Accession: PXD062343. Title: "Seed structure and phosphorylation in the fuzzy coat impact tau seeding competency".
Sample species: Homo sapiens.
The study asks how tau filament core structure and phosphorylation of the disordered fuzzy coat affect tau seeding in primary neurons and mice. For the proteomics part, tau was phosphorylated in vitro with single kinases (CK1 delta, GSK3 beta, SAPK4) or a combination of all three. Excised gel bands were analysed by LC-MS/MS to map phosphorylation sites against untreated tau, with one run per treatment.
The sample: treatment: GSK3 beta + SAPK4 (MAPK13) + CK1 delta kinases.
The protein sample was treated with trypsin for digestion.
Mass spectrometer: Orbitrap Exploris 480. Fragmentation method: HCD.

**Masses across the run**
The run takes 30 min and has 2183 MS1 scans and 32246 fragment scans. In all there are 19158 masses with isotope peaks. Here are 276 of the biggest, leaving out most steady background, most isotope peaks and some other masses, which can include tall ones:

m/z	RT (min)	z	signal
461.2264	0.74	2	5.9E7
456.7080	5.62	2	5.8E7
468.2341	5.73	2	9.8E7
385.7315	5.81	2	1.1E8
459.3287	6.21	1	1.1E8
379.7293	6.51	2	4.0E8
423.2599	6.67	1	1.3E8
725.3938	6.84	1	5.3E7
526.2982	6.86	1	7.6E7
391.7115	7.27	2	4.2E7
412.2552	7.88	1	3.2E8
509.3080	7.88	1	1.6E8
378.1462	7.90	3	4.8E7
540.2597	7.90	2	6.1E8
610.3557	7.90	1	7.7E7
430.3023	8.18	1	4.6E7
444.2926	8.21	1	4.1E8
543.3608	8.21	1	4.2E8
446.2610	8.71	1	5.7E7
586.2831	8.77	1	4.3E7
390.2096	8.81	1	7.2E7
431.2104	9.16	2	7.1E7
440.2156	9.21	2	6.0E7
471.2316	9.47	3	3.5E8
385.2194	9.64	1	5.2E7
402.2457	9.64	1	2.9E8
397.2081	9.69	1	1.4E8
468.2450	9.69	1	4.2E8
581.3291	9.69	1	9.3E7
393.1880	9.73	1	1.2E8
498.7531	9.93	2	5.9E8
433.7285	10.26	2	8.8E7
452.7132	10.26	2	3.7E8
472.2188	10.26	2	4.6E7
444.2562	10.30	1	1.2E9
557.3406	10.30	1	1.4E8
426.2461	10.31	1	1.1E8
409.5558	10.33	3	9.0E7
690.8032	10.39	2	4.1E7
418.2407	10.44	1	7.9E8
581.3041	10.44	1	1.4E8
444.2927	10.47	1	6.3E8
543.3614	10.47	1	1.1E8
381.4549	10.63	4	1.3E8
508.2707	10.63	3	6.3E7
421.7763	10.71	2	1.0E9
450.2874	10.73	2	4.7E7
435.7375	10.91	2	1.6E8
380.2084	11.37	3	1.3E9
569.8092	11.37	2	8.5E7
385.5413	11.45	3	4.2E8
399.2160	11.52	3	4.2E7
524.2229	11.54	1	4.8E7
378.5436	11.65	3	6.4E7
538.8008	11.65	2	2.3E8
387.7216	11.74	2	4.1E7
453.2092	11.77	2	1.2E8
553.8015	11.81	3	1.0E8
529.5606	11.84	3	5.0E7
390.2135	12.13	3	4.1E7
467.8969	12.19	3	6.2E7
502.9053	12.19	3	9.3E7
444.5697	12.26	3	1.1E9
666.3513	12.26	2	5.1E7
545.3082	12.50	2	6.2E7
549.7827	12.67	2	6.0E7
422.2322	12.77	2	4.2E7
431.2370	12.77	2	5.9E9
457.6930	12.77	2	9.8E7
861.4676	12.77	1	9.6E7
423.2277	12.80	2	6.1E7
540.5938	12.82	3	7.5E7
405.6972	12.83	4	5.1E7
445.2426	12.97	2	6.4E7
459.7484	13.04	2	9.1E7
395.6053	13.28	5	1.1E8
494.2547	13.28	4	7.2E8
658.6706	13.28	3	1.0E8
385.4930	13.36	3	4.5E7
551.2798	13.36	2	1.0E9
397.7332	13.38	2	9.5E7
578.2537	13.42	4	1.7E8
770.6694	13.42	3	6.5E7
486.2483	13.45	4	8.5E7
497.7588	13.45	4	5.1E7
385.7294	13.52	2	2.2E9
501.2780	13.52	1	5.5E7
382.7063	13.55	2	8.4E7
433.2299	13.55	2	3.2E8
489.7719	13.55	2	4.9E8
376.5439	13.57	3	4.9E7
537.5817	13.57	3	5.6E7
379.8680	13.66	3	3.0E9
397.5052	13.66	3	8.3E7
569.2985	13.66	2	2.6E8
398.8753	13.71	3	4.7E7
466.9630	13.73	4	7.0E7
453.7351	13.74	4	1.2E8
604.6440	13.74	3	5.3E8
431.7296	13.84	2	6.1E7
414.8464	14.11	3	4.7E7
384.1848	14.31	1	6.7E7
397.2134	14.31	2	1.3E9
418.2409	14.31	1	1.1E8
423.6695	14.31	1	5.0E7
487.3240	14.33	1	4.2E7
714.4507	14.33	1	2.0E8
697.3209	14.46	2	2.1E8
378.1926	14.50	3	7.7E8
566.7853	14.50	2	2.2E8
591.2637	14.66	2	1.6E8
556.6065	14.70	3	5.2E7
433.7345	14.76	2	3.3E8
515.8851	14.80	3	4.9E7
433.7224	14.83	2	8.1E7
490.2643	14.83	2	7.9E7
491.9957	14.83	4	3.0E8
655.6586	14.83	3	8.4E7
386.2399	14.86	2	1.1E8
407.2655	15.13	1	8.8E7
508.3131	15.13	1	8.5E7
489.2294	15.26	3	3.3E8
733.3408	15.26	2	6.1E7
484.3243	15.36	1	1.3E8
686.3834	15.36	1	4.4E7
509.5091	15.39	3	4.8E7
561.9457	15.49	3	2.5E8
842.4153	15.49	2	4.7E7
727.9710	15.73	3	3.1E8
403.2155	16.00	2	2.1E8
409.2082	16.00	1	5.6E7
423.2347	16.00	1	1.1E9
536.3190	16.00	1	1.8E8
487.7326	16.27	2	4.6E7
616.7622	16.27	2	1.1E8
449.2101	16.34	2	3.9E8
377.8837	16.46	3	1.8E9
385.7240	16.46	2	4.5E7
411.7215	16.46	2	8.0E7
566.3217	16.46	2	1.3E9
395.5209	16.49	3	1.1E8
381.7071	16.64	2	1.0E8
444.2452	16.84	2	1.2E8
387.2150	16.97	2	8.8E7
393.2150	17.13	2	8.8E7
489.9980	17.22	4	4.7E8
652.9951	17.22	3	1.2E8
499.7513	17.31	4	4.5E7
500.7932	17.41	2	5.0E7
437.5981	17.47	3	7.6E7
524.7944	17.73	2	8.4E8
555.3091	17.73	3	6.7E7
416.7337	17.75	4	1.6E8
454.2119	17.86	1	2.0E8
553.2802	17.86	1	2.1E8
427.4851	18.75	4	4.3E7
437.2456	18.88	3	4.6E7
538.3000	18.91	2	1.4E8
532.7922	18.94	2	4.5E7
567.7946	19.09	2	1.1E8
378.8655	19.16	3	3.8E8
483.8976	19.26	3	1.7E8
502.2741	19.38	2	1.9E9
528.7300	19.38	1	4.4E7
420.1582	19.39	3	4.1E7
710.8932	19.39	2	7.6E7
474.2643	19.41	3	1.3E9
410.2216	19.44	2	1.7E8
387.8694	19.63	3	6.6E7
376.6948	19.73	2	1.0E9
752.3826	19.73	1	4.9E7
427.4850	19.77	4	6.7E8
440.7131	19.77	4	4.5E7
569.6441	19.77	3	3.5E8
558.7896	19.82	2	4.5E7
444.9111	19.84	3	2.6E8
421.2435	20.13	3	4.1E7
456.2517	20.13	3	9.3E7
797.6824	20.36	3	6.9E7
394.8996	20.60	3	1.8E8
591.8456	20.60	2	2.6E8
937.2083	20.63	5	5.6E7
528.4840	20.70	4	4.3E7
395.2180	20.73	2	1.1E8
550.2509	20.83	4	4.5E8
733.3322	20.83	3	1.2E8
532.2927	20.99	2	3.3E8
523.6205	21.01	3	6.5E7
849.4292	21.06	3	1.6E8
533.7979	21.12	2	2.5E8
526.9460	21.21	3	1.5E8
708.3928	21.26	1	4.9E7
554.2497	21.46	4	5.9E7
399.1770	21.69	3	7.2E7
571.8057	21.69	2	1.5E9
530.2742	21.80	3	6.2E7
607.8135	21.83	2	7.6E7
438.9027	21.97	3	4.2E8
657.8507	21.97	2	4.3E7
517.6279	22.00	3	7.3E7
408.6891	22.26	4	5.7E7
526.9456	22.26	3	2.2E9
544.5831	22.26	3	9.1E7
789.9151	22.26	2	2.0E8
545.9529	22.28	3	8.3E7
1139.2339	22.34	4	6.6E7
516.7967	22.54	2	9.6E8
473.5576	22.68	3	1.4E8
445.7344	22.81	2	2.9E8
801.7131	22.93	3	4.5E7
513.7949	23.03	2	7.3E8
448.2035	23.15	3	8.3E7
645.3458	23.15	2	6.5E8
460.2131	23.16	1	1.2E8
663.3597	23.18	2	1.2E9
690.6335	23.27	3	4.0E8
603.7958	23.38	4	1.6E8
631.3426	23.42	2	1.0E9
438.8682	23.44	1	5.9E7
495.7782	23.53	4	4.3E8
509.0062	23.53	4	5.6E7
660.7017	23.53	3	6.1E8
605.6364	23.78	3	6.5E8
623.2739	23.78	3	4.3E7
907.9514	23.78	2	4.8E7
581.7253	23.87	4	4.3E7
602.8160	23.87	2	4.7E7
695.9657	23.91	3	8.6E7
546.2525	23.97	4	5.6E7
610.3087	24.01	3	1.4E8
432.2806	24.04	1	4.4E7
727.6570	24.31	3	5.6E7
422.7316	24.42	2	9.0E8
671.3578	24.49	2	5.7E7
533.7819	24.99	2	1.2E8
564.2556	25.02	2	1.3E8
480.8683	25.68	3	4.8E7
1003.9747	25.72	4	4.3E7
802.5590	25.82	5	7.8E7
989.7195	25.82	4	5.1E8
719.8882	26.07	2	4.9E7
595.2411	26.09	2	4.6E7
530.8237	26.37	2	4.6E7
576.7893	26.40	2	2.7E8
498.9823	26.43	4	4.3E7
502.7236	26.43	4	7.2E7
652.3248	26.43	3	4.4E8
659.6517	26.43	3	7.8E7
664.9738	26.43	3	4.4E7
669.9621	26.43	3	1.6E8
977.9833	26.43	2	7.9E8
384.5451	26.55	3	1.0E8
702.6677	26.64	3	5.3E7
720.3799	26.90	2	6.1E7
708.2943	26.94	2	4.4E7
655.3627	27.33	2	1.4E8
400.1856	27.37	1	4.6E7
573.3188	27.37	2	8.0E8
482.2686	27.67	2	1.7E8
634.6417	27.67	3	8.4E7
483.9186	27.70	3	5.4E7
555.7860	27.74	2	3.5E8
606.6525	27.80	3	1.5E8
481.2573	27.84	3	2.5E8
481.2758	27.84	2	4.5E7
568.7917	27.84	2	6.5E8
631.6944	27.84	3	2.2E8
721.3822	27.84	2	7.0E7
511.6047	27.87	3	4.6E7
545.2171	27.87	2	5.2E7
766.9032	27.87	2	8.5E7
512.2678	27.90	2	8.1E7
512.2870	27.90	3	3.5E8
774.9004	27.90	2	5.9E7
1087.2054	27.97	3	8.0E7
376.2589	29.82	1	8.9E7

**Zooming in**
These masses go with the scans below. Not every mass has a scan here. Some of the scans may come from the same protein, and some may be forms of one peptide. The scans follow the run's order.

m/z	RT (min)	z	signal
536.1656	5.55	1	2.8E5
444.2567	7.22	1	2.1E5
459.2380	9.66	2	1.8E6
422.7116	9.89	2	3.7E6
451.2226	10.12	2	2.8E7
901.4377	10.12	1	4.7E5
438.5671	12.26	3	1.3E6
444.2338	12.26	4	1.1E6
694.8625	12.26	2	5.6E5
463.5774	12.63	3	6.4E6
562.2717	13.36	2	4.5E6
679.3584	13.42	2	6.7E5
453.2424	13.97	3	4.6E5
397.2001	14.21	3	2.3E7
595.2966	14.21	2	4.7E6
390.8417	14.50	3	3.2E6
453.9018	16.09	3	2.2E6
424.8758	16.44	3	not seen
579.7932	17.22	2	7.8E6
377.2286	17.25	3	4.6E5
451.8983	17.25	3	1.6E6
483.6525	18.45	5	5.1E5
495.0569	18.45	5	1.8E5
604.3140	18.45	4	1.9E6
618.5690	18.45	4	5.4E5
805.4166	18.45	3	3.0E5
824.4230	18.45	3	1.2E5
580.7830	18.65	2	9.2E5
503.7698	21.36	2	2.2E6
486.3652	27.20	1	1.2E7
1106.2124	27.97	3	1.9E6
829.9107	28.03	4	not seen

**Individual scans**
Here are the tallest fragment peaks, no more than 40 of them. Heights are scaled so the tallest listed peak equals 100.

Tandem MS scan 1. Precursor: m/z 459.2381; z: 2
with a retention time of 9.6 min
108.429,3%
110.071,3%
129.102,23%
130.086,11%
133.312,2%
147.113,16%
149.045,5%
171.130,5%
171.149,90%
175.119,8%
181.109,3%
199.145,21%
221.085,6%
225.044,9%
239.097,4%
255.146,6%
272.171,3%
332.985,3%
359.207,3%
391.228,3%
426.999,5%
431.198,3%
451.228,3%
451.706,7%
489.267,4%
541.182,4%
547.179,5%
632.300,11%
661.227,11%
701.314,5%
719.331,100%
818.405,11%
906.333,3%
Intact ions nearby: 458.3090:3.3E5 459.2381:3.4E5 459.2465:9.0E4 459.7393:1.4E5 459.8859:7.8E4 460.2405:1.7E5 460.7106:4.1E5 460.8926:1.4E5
Hits: {"VVSGDTSPR": "secure"}
Source protein: Microtubule-associated protein tau (MAPT, P10636)
Interpreted peaks:
719.331 → y7
171.149 → a2
199.145 → b2
818.405 → y8
632.300 → y6
175.119 → y1
255.146 → y2-NH3
701.314 → y7-H2O
272.171 → y2
359.207 → y3

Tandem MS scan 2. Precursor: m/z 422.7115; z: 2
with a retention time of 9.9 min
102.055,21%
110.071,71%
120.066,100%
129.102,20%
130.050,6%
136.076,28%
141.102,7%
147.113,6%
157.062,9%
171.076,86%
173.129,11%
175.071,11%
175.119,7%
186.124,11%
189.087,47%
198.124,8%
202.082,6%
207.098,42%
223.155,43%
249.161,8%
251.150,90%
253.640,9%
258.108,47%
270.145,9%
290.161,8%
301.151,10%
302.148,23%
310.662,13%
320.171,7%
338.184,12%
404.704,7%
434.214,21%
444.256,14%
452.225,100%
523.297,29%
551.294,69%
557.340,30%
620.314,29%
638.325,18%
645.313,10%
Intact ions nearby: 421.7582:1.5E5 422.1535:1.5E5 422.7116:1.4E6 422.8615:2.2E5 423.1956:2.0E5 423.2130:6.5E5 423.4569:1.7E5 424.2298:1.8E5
Hits: {"HLSNVSST": "secure"}
Source protein: Microtubule-associated protein tau (MAPT, P10636)
Interpreted peaks:
452.225 → b4
120.066 → y1
251.150 → b2
110.071 → H immonium
551.294 → b5
189.087 → y2-H2O
223.155 → a2
207.098 → y2
620.314 → b6-H2O
523.297 → a5
434.214 → b4-H2O
102.055 → y1-H2O
638.325 → b6
310.662 → b6-H2O^2
338.184 → b3
175.071 → int(SS)
301.151 → int(SNV)
157.062 → int(SS-H2O)
320.171 → b3-H2O
202.082 → int(SN)

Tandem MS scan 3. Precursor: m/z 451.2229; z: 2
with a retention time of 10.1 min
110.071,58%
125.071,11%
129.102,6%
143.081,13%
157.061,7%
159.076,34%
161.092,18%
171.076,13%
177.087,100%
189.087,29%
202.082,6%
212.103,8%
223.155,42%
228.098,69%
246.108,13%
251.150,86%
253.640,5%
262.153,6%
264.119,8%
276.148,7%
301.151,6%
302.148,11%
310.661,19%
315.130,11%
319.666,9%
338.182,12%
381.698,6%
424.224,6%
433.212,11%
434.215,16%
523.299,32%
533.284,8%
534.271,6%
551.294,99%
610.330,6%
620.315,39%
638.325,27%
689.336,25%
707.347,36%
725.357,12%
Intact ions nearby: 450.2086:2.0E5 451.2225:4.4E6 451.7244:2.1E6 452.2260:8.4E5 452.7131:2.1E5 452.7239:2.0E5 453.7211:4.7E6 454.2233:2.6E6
Relative to scan 2, the neutral mass is about 57.02 Da heavier. Shared peaks include scan 2's b2, b3, b5 and b6. Shifted by that mass: scan 2's y1 to 177.087 (y2 here), y2 to 264.119 (y3 here).
Hits: {"HLSNVSSTG": "secure"}
Source protein: Microtubule-associated protein tau (MAPT, P10636)
Interpreted peaks:
177.087 → y2
551.294 → b5
251.150 → b2
110.071 → H immonium
223.155 → a2
620.315 → b6-H2O
707.347 → b7-H2O
159.076 → y2-H2O
523.299 → a5
189.087 → int(ST)
638.325 → b6
310.661 → b6-H2O^2
161.092 → int(ST-CO)
434.215 → b4-H2O
171.076 → int(ST-H2O)
246.108 → y3-H2O
338.182 → b3
725.357 → b7
319.666 → b6^2
264.119 → y3
533.284 → b5-H2O
276.148 → b5^2
301.151 → int(SNV)
202.082 → int(SN)
534.271 → b5-NH3
610.330 → a6

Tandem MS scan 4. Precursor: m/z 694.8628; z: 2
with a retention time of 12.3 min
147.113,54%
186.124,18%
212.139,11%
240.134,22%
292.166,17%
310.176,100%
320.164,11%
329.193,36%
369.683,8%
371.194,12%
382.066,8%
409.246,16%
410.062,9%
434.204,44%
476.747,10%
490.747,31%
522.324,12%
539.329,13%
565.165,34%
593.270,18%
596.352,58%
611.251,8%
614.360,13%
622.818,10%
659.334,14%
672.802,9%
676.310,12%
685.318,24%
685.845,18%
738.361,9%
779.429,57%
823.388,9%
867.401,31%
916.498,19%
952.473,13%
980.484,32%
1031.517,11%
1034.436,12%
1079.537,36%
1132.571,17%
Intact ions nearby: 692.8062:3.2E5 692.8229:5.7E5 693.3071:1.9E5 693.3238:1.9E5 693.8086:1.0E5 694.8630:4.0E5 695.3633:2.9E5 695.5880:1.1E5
Hits: {"AK[+57.0215]TDHGAEIVYK": "uncertain", "[+57.0215]-AKTDHGAEIVYK": "outside chance"}
The doubt is over which residue is modified.
Source protein: Microtubule-associated protein tau (MAPT, P10636), if the peptide is right
Interpreted peaks for the first candidate:
310.176 → y2
779.429 → y7
147.113 → y1
434.204 → b8^2
1079.537 → b10
980.484 → b9
490.747 → b9^2
867.401 → b8
240.134 → b2-NH3
916.498 → y8
593.270 → b5-NH3
685.845 → precursor-H2O^2
1132.571 → y10
292.166 → y2-H2O
409.246 → y3
659.334 → y11^2
522.324 → y4
371.194 → int(GAEI)
1031.517 → y9
738.361 → b7
369.683 → b7^2

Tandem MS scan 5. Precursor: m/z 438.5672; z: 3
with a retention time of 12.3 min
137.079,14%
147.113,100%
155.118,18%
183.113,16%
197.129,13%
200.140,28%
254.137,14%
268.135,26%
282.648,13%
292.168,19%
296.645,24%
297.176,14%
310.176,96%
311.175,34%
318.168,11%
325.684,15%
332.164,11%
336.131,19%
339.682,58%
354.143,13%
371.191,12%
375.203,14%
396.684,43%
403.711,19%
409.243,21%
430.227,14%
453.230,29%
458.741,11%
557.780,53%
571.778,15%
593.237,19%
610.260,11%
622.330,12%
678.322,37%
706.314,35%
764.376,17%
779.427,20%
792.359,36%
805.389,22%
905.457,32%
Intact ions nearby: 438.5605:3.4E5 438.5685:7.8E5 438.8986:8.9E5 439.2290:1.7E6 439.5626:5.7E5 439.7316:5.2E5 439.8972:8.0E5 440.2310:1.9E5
Hits: {"AKT[-18.0106]DHGAEIVYK": "uncertain", "AKTD[-18.0106]HGAEIVYK": "outside chance"}
The doubt is over which residue is modified.
Source protein: Microtubule-associated protein tau (MAPT, P10636)
Interpreted peaks for the first candidate:
147.113 → y1
310.176 → y2
557.780 → y10^2
396.684 → b8^2
792.359 → b8
905.457 → b9
453.230 → b9^2
200.140 → b2
268.135 → b5^2
296.645 → b6^2
409.243 → y3
779.427 → y7
292.168 → y2-H2O
336.131 → int(T[-18.0106]DH)
183.113 → b2-NH3
371.191 → int(GAEI)
332.164 → b7^2
458.741 → y8^2

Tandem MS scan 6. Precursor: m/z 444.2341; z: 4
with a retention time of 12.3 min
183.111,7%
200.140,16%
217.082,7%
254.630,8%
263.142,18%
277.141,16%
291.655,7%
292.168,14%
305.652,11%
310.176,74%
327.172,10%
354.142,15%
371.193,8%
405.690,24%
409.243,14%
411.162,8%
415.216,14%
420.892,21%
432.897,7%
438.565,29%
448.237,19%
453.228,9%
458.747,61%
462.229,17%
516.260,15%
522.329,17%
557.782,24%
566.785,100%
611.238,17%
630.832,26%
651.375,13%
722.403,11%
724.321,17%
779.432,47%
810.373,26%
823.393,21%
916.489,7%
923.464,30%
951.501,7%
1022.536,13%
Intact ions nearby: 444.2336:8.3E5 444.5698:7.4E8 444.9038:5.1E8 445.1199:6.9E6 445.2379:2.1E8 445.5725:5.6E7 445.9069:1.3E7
Hits: {"ENAKAKTDHGAEIVYK": "secure"}
Source protein: Microtubule-associated protein tau (MAPT, P10636)
Interpreted peaks:
566.785 → y10^2
310.176 → y2
458.747 → y8^2
779.432 → y7
630.832 → y11^2
557.782 → y10-H2O^2
420.892 → y11^3
522.329 → y4
200.140 → int(AK)
516.260 → y9^2
354.142 → int(TDH)
292.168 → y2-H2O
409.243 → y3
651.375 → y5
722.403 → y6
371.193 → int(GAEI)
411.162 → int(TDHG)
916.489 → y8
217.082 → int(TD)

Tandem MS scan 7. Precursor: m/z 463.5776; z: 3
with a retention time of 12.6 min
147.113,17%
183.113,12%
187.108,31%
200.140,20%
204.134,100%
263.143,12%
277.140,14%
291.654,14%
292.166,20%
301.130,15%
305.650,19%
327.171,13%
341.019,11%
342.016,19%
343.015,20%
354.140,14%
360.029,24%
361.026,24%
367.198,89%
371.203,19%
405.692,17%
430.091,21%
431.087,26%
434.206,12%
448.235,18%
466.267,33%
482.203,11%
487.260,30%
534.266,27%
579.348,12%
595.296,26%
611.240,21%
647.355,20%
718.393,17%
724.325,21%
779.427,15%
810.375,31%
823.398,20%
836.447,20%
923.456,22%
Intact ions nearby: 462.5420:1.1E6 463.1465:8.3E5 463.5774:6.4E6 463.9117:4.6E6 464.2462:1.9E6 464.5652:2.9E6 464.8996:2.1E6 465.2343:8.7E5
Hits: no reliable match

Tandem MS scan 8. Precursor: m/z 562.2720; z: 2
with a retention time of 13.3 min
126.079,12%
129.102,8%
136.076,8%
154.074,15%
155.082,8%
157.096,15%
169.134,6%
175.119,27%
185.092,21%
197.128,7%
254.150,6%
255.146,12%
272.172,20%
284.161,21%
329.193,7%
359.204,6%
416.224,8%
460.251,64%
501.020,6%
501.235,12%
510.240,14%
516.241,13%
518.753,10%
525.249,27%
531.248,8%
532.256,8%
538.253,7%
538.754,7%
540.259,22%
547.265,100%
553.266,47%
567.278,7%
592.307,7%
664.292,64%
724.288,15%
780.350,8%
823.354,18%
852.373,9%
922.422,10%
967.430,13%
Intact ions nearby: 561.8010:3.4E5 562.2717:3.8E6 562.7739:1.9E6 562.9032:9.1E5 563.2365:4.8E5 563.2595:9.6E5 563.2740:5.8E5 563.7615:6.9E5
Relative to scan 1, the neutral mass is about 206.07 Da heavier. Recurring here: that scan's y1, y2 and y3.
Hits: {"SPVVSGDTSPR with a sodium ion in place of a proton (+21.982 Da); the site is not settled": "probable"}
Source protein: Microtubule-associated protein tau (MAPT, P10636)
Interpreted peaks:
460.251 → y4
664.292 → b7
553.266 → precursor-H2O^2
175.119 → y1
284.161 → b3
185.092 → b2
272.172 → y2
823.354 → y8-NH3
157.096 → a2
724.288 → y7-NH3
510.240 → y10-NH3^2
255.146 → y2-NH3
518.753 → y10^2
922.422 → y9-NH3
852.373 → b9
197.128 → int(PV)
169.134 → int(PV-CO)
359.204 → y3

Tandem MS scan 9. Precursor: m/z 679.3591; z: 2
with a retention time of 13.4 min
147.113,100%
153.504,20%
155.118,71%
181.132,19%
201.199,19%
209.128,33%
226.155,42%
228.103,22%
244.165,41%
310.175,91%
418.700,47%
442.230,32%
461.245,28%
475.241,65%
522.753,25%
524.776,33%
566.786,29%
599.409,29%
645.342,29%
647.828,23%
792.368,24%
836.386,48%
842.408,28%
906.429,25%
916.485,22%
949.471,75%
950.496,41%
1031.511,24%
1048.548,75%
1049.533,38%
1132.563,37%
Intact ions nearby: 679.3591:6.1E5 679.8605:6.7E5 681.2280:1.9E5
Compared with scan 6, this peptide measures about 416.20 Da lighter. The peaks in common include that scan's y2, y8 and y10^2.
Hits: {"[+26.0157]-AKTDHGAEIVYK": "favoured"}
Source protein: Microtubule-associated protein tau (MAPT, P10636), if the peptide is right
Interpreted peaks:
147.113 → y1
310.175 → y2
1048.548 → b10
949.471 → b9
475.241 → b9^2
836.386 → b8
418.700 → b8^2
226.155 → b2
1132.563 → y10
209.128 → b2-NH3
524.776 → b10^2
442.230 → b4
566.786 → y10^2
1031.511 → y9
916.485 → y8

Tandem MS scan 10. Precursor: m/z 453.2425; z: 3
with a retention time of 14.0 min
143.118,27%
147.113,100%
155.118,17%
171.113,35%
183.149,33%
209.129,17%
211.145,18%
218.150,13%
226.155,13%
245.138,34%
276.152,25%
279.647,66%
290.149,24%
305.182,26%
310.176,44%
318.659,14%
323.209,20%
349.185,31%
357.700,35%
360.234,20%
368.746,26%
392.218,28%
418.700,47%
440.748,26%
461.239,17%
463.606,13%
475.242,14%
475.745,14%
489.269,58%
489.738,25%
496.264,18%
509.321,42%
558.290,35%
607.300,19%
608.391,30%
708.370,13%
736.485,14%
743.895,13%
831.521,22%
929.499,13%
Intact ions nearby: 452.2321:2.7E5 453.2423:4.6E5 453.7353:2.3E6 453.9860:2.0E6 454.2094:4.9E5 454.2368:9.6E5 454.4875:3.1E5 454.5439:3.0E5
Hits: {"[+26.0157]-AKTDHGAEIVYK": "favoured"}
Source protein: Microtubule-associated protein tau (MAPT, P10636), if the peptide is right
Interpreted peaks:
147.113 → y1
418.700 → b8^2
310.176 → y2
392.218 → y3-NH3
290.149 → b5^2
209.129 → b2-NH3
475.745 → b9^2 M+1
318.659 → b6^2
475.242 → b9^2
226.155 → b2

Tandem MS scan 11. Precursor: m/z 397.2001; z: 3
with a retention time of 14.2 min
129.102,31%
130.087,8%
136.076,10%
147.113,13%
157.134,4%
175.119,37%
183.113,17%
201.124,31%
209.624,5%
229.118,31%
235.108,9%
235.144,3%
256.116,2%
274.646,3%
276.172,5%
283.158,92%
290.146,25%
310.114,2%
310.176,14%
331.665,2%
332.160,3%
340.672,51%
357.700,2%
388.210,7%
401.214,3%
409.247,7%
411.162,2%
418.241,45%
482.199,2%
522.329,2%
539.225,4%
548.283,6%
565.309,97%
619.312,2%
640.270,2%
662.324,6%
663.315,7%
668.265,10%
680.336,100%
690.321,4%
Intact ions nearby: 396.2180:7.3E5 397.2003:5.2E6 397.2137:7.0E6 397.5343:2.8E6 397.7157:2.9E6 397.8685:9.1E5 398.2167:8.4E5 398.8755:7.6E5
Hits: {"TDHGAE[+57.0215]IVYK": "outside chance", "TD[+57.0215]HGAEIVYK": "outside chance", "TDH[+57.0215]GAEIVYK": "outside chance"}
The doubt is over which residue is modified.
Source protein: Microtubule-associated protein tau (MAPT, P10636), if the peptide is right
Interpreted peaks for the first candidate:
129.102 → y1-H2O
310.176 → y2
147.113 → y1
668.265 → b6
136.076 → Y immonium
130.087 → y1-NH3
409.247 → y3
411.162 → b4
482.199 → b5
522.329 → y4
640.270 → a6

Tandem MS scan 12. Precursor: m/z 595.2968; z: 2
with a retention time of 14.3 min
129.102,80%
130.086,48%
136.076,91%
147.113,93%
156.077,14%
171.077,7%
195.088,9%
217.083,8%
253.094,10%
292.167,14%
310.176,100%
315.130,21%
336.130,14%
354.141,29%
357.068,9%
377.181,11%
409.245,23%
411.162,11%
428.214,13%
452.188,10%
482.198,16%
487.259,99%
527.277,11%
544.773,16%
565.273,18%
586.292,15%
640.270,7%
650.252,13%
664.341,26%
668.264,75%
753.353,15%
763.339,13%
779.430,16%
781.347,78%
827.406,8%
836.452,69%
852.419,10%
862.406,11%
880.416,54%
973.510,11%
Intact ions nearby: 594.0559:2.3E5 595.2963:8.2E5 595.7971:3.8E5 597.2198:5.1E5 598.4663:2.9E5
Hits: {"TDHGAE[+57.0215]IVYK": "probable"}
Source protein: Microtubule-associated protein tau (MAPT, P10636)
Interpreted peaks:
310.176 → y2
487.259 → y8^2
147.113 → y1
136.076 → Y immonium
129.102 → y1-H2O
781.347 → b7
668.264 → b6
836.452 → y7
880.416 → b8
130.086 → y1-NH3
354.141 → b3
409.245 → y3
315.130 → int(GAE[+57.0215])
779.430 → y6
482.198 → b5
544.773 → y9^2
753.353 → a7
586.292 → precursor-H2O^2
336.130 → b3-H2O
292.167 → y2-H2O
428.214 → int(GAE[+57.0215]I)
650.252 → b6-H2O
763.339 → b7-H2O
862.406 → b8-H2O
973.510 → y8
411.162 → b4
253.094 → int(DH)
852.419 → a8
452.188 → int(HGAE[+57.0215])
195.088 → int(HG)
217.083 → b2
640.270 → a6

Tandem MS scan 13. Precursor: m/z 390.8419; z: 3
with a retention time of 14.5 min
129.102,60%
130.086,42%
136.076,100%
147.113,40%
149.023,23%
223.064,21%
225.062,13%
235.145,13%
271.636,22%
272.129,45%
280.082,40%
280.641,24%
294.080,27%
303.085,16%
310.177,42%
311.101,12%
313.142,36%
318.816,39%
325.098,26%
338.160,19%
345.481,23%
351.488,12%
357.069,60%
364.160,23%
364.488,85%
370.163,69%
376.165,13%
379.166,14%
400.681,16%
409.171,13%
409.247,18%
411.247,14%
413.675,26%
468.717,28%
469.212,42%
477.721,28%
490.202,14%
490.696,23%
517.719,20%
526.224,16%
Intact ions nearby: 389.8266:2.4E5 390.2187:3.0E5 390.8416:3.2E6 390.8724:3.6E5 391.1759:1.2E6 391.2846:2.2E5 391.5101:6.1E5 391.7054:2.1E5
Relative to scan 12, this peptide measures about 19.08 Da lighter. Shared peaks include that scan's y1, y2 and y3.
Hits: {"TDHGAEIVYK + a calcium ion in place of two protons (+37.947 Da) (site open)": "probable"}
Source protein: Microtubule-associated protein tau (MAPT, P10636)
Interpreted peaks:
136.076 → Y immonium
129.102 → y1-H2O
130.086 → y1-NH3
310.177 → y2
147.113 → y1
325.098 → b6^2
409.247 → y3
526.224 → y9-H2O^2
225.062 → b4^2

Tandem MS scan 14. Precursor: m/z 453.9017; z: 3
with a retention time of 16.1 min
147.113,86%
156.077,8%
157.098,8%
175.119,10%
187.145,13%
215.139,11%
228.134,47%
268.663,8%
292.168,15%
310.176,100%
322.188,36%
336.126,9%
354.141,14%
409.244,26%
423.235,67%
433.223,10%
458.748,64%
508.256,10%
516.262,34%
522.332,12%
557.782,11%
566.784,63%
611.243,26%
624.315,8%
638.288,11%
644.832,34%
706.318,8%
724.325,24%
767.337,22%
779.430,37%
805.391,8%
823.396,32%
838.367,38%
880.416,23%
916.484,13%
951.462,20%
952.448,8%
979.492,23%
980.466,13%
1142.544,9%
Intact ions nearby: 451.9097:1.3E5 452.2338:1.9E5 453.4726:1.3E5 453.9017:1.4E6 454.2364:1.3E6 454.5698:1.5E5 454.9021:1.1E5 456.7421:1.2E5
Compared with scan 12, this peptide measures about 170.10 Da heavier. Shared peaks include that scan's y1, y2 and y3. Moved by the same mass: scan 12's b6 to 838.367 (b8 here), b7 to 951.462 (b9 here).
Hits: {"AK[+27.9949]TDHGAEIVYK": "probable"}
Source protein: Microtubule-associated protein tau (MAPT, P10636)
Interpreted peaks:
310.176 → y2
147.113 → y1
458.748 → y8^2
566.784 → y10^2
228.134 → b2
838.367 → b8
779.430 → y7
516.262 → y9^2
644.832 → y11^2
409.244 → y3
951.462 → b9
292.168 → y2-H2O
354.141 → int(TDH)
916.484 → y8
522.332 → y4
557.782 → y10-H2O^2
638.288 → b6

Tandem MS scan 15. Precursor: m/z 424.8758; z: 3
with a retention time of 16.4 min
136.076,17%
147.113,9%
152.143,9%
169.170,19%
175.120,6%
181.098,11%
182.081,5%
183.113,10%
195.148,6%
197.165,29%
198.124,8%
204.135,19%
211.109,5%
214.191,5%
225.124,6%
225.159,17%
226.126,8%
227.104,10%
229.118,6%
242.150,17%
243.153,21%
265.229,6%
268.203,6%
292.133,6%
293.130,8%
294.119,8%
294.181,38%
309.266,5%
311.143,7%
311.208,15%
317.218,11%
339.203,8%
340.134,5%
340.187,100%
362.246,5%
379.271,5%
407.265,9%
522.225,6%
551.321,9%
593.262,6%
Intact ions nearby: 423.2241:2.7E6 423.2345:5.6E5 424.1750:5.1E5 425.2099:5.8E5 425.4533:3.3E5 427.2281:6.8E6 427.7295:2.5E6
Hits: {"M[+31.9898]KETAEAYLGK": "probable"}
Source protein: Endoplasmic reticulum chaperone BiP (HSPA5, P11021)
Interpreted peaks:
204.135 → y2
136.076 → Y immonium
317.218 → y3
147.113 → y1
551.321 → y5
292.133 → b2
522.225 → b4
593.262 → b5

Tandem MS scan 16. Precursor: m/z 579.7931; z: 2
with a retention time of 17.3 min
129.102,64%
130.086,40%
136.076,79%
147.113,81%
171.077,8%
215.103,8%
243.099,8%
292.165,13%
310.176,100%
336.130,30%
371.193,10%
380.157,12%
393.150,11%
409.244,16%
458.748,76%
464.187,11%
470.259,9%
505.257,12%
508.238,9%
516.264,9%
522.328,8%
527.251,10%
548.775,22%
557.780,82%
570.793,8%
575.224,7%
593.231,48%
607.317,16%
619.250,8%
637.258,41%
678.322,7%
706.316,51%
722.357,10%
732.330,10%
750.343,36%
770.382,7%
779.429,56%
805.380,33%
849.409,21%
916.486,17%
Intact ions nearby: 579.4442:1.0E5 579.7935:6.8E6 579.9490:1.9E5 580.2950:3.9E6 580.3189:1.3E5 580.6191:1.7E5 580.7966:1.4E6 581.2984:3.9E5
Against scan 12, this peptide measures about 31.01 Da lighter. Shared peaks include scan 12's y1, y2 and y3. Shifted by that mass: scan 12's b4 to 380.157 (b3 here), b6 to 637.258, b7 to 750.343, b8 to 849.409.
Hits: {"[+26.0157]-TDHGAEIVYK": "probable"}
Source protein: Microtubule-associated protein tau (MAPT, P10636)
Interpreted peaks:
310.176 → y2
147.113 → y1
136.076 → Y immonium
458.748 → y8^2
129.102 → y1-H2O
779.429 → y7
637.258 → b6
130.086 → y1-NH3
750.343 → b7
849.409 → b8
916.486 → y8
409.244 → y3
292.165 → y2-H2O
380.157 → b3
371.193 → int(GAEI)
732.330 → b7-H2O
516.264 → y9^2
215.103 → a2
570.793 → precursor-H2O^2
243.099 → b2
522.328 → y4
619.250 → b6-H2O

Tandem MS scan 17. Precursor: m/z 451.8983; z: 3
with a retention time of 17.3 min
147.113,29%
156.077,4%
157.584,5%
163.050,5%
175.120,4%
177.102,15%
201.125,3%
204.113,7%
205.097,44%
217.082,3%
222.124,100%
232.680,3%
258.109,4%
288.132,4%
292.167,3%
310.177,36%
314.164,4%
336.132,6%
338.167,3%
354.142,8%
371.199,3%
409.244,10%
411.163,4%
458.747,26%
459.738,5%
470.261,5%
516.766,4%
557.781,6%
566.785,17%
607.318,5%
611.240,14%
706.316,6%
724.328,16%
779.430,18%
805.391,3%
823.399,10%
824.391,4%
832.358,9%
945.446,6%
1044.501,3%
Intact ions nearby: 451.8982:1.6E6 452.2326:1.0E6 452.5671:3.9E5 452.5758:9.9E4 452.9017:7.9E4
Hits: unidentified

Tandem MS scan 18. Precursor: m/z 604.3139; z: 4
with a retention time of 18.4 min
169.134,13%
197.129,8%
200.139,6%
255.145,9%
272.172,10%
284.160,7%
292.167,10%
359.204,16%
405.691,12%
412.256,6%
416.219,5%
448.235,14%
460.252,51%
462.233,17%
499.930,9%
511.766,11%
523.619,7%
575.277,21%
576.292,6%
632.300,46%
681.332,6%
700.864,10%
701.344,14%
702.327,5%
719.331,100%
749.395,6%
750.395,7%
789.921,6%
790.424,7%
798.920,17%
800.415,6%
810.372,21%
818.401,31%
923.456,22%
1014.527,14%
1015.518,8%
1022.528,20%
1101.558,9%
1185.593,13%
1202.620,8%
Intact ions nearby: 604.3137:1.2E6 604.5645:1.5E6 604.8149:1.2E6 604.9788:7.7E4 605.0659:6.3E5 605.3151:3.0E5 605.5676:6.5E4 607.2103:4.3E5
Relative to scan 1, this peptide measures about 1496.76 Da heavier. Recurring here: that scan's y2, y3, y6, y7 and y8.
Hits: {"AKTDHGAEIVYKSPVVSGDTSPR": "secure"}
Source protein: Microtubule-associated protein tau (MAPT, P10636)
Interpreted peaks:
719.331 → y7
460.252 → y4
632.300 → y6
818.401 → y8
923.456 → b9
575.277 → y5
810.372 → b8
1022.528 → b10
798.920 → b15^2
462.233 → b9^2
359.204 → y3
1014.527 → y10
169.134 → int(PV-CO)
1185.593 → b11
405.691 → b8^2
511.766 → b10^2
272.172 → y2
292.167 → int(YK)
700.864 → b13^2
255.145 → y2-NH3
499.930 → b14^3
1101.558 → y11
197.129 → int(PV)
284.160 → b3-NH3
790.424 → b15-H2O^2 M+1
412.256 → int(KSPV)
749.395 → b14^2
789.921 → b15-H2O^2
200.139 → b2
681.332 → b7
416.219 → b4

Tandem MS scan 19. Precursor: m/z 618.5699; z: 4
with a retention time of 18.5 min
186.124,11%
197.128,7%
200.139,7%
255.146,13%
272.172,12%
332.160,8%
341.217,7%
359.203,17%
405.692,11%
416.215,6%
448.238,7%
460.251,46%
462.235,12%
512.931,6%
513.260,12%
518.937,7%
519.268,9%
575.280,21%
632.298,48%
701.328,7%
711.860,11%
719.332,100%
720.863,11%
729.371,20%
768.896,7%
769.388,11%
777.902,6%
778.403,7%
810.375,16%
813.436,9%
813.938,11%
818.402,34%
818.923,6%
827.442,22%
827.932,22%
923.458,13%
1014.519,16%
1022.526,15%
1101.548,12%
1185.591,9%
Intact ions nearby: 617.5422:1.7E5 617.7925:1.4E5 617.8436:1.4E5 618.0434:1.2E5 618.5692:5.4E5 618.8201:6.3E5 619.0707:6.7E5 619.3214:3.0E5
Relative to scan 18, this peptide measures about 57.02 Da heavier. Recurring here: that scan's y3, y4, y5, y6, y7, y8, y10 and y11. Shifted by that mass, divided by the ion's charge: scan 18's b13^2 to 729.371, b14^2 to 777.902, b14^3 to 518.937, b15^2 to 827.442.
Hits: {"AKTDHGAEIVYK[+57.0215]SPVVSGDTSPR": "probable"}
Source protein: Microtubule-associated protein tau (MAPT, P10636)
Interpreted peaks:
719.332 → y7
632.298 → y6
460.251 → y4
818.402 → y8
827.442 → b15^2
575.280 → y5
729.371 → b13^2
359.203 → y3
810.375 → b8
1014.519 → y10
1022.526 → b10
255.146 → y2-NH3
923.458 → b9
1101.548 → y11
462.235 → b9^2
272.172 → y2
405.692 → b8^2
720.863 → b13-NH3^2
769.388 → b14-NH3^2
1185.591 → b11
519.268 → b14^3 M+1
332.160 → b7-H2O^2
197.128 → int(PV)
768.896 → b14-H2O^2
200.139 → b2
778.403 → b14^2 M+1
701.328 → y7-H2O
518.937 → b14^3
818.923 → b15-NH3^2
777.902 → b14^2
416.215 → b4

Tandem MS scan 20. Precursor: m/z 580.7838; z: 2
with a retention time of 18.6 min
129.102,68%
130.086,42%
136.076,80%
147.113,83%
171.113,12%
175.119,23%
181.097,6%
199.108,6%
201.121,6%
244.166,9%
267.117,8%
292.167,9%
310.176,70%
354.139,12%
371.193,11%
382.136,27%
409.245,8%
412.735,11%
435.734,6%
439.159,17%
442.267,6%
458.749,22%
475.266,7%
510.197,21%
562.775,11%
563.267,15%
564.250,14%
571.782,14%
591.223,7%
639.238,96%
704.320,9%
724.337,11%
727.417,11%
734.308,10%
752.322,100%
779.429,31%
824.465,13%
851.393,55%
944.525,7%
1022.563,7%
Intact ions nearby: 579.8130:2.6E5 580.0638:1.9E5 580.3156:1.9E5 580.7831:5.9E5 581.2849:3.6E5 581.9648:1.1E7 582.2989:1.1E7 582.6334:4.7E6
Compared with scan 12, the neutral mass is about 29.03 Da lighter. Shared peaks include that scan's y1, y2 and y3. Moved by the same mass: scan 12's b4 to 382.136 (b3 here), b6 to 639.238, b7 to 752.322, b8 to 851.393.
Hits: {"[+27.9949]-TDHGAEIVYK": "favoured", "T[+27.9949]DHGAEIVYK": "outside chance"}
The doubt is over which residue is modified.
Source protein: Microtubule-associated protein tau (MAPT, P10636)
Interpreted peaks for the first candidate:
752.322 → b7
639.238 → b6
147.113 → y1
136.076 → Y immonium
310.176 → y2
129.102 → y1-H2O
851.393 → b8
130.086 → y1-NH3
779.429 → y7
382.136 → b3
458.749 → y8^2
510.197 → b5
439.159 → b4
571.782 → precursor-H2O^2
354.139 → a3
371.193 → int(GAEI)
734.308 → b7-H2O
292.167 → y2-H2O
409.245 → y3

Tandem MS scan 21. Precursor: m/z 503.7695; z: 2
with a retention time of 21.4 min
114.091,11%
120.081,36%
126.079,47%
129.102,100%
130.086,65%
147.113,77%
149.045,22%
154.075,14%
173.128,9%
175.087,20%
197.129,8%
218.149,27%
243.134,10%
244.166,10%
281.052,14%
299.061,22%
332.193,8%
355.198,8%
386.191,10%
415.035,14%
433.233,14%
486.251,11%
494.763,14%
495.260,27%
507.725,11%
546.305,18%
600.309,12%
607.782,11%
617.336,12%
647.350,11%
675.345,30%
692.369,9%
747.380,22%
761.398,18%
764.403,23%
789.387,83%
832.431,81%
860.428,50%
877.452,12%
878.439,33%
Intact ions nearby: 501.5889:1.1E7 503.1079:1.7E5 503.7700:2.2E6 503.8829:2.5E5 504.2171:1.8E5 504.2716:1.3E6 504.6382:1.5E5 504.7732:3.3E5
Hits: {"[+27.9949]-LTFRENAK": "probable"}
Source protein: Microtubule-associated protein tau (MAPT, P10636)
Interpreted peaks:
129.102 → y1-H2O
789.387 → b6
832.431 → a7
147.113 → y1
130.086 → y1-NH3
860.428 → b7
120.081 → F immonium
675.345 → b5
218.149 → y2
495.260 → precursor-NH3^2
764.403 → y6
747.380 → y6-NH3
546.305 → b4
761.398 → a6
433.233 → y7^2
494.763 → precursor-H2O^2
600.309 → y5-NH3
617.336 → y5
647.350 → a5
114.091 → a1
243.134 → b2
386.191 → b6-H2O^2
332.193 → y3

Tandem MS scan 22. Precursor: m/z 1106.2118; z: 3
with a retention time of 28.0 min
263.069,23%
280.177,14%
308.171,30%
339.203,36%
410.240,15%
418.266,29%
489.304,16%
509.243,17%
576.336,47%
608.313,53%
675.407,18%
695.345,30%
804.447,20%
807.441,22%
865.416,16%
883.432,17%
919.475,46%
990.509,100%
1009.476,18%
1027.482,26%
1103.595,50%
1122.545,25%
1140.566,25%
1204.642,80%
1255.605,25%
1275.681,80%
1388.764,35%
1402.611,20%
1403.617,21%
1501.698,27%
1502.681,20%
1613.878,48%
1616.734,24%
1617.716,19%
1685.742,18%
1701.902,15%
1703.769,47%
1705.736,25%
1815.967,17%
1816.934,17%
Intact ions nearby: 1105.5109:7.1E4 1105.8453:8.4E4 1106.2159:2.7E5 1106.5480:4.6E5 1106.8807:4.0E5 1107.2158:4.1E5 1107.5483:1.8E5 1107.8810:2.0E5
Hits: {"H[+57.0215]LSNVSSTGSIDM[+15.9949]VDSPQLATLADEVSASLAK": "favoured"}
Source protein: Microtubule-associated protein tau (MAPT, P10636), if the peptide is right
Interpreted peaks:
990.509 → y10
1204.642 → y12
1275.681 → y13
608.313 → b5
1103.595 → y11
1613.878 → y16
1703.769 → b16
576.336 → y6
919.475 → y9
339.203 → int(PQL)
1388.764 → y14
308.171 → b2
695.345 → b6
418.266 → y4
1501.698 → b14
1027.482 → b10
1122.545 → b11-H2O
1140.566 → b11
1616.734 → b15
263.069 → int(DM[+15.9949])
807.441 → y16^2
804.447 → y8
675.407 → y7
1009.476 → b10-H2O
1685.742 → b16-H2O
509.243 → b4
883.432 → b8
865.416 → b8-H2O
489.304 → y5
410.240 → int(PQLA)
280.177 → a2

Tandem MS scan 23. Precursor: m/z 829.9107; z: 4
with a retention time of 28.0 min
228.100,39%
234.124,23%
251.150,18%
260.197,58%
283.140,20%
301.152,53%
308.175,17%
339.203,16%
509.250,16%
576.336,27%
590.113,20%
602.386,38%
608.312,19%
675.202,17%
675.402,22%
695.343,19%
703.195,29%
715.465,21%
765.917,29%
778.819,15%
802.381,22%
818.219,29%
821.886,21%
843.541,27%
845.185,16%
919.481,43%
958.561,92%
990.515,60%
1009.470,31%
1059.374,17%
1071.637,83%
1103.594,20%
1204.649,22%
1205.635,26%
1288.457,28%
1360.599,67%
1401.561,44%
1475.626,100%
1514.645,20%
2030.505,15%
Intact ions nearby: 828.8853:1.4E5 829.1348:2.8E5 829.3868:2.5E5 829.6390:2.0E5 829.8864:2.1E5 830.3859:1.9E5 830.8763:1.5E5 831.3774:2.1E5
Hits: {"H[+57.0215]LSNVSSTGSIDM[+15.9949]VDSPQLATLADEVSASLAK": "outside chance", "[+57.0215]-HLSNVSSTGSIDM[+15.9949]VDSPQLATLADEVSASLAK": "outside chance"}
The doubt is over which residue is modified.
Source protein: Microtubule-associated protein tau (MAPT, P10636), if the peptide is right
Interpreted peaks for the first candidate:
990.515 → y10
301.152 → int(SNV)
919.481 → y9
1009.470 → b10-H2O
576.336 → y6
675.402 → y7
1204.649 → y12
1103.594 → y11
283.140 → int(SNV-H2O)
608.312 → b5
695.343 → b6
308.175 → b2
339.203 → int(PQL)
509.250 → b4

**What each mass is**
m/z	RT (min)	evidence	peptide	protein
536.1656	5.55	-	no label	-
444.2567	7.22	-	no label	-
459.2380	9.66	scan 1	VVSGDTSPR	MAPT
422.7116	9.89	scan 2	HLSNVSST	MAPT
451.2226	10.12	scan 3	HLSNVSSTG	MAPT
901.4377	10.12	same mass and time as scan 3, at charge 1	HLSNVSSTG	MAPT
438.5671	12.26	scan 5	AKT[-18.0106]DHGAEIVYK (site uncertain)	MAPT
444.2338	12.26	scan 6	ENAKAKTDHGAEIVYK	MAPT
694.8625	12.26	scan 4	AK[+57.0215]TDHGAEIVYK (uncertain)	MAPT, if the peptide is right
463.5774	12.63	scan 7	no label	-
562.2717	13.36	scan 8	SPVVSGDTSPR plus a sodium ion in place of a proton (+21.982 Da), site not determined	MAPT
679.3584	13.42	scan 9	[+26.0157]-AKTDHGAEIVYK (uncertain)	MAPT, if the peptide is right
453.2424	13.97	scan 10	[+26.0157]-AKTDHGAEIVYK (uncertain)	MAPT, if the peptide is right
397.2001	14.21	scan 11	TDHGAE[+57.0215]IVYK (only a guess)	MAPT, if the peptide is right
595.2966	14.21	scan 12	TDHGAE[+57.0215]IVYK	MAPT
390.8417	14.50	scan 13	TDHGAEIVYK with a calcium ion in place of two protons (+37.947 Da); the site is not settled	MAPT
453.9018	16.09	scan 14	AK[+27.9949]TDHGAEIVYK	MAPT
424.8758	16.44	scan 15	M[+31.9898]KETAEAYLGK	HSPA5
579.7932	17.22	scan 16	[+26.0157]-TDHGAEIVYK	MAPT
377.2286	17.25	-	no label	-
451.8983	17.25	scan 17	no label	-
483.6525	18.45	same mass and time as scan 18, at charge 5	AKTDHGAEIVYKSPVVSGDTSPR	MAPT
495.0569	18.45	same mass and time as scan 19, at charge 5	AKTDHGAEIVYK[+57.0215]SPVVSGDTSPR	MAPT
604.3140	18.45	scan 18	AKTDHGAEIVYKSPVVSGDTSPR	MAPT
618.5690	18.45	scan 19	AKTDHGAEIVYK[+57.0215]SPVVSGDTSPR	MAPT
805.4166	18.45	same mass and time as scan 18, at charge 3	AKTDHGAEIVYKSPVVSGDTSPR	MAPT
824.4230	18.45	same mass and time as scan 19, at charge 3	AKTDHGAEIVYK[+57.0215]SPVVSGDTSPR	MAPT
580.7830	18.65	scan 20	[+27.9949]-TDHGAEIVYK (site uncertain)	MAPT
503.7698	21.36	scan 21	[+27.9949]-LTFRENAK	MAPT
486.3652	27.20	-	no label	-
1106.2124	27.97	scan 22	H[+57.0215]LSNVSSTGSIDM[+15.9949]VDSPQLATLADEVSASLAK (uncertain)	MAPT, if the peptide is right
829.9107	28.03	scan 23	H[+57.0215]LSNVSSTGSIDM[+15.9949]VDSPQLATLADEVSASLAK (only a guess)	MAPT, if the peptide is right

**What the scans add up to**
- Scans 1, 2, 3, 5, 6, 8, 12, 13, 14, 16, 18, 19, 20 and 21: 9 peptides of Microtubule-associated protein tau (MAPT, P10636). These scans cover residues 693-732 of its 758 residues. Scans 4, 9, 10, 11, 22 and 23 may belong here too.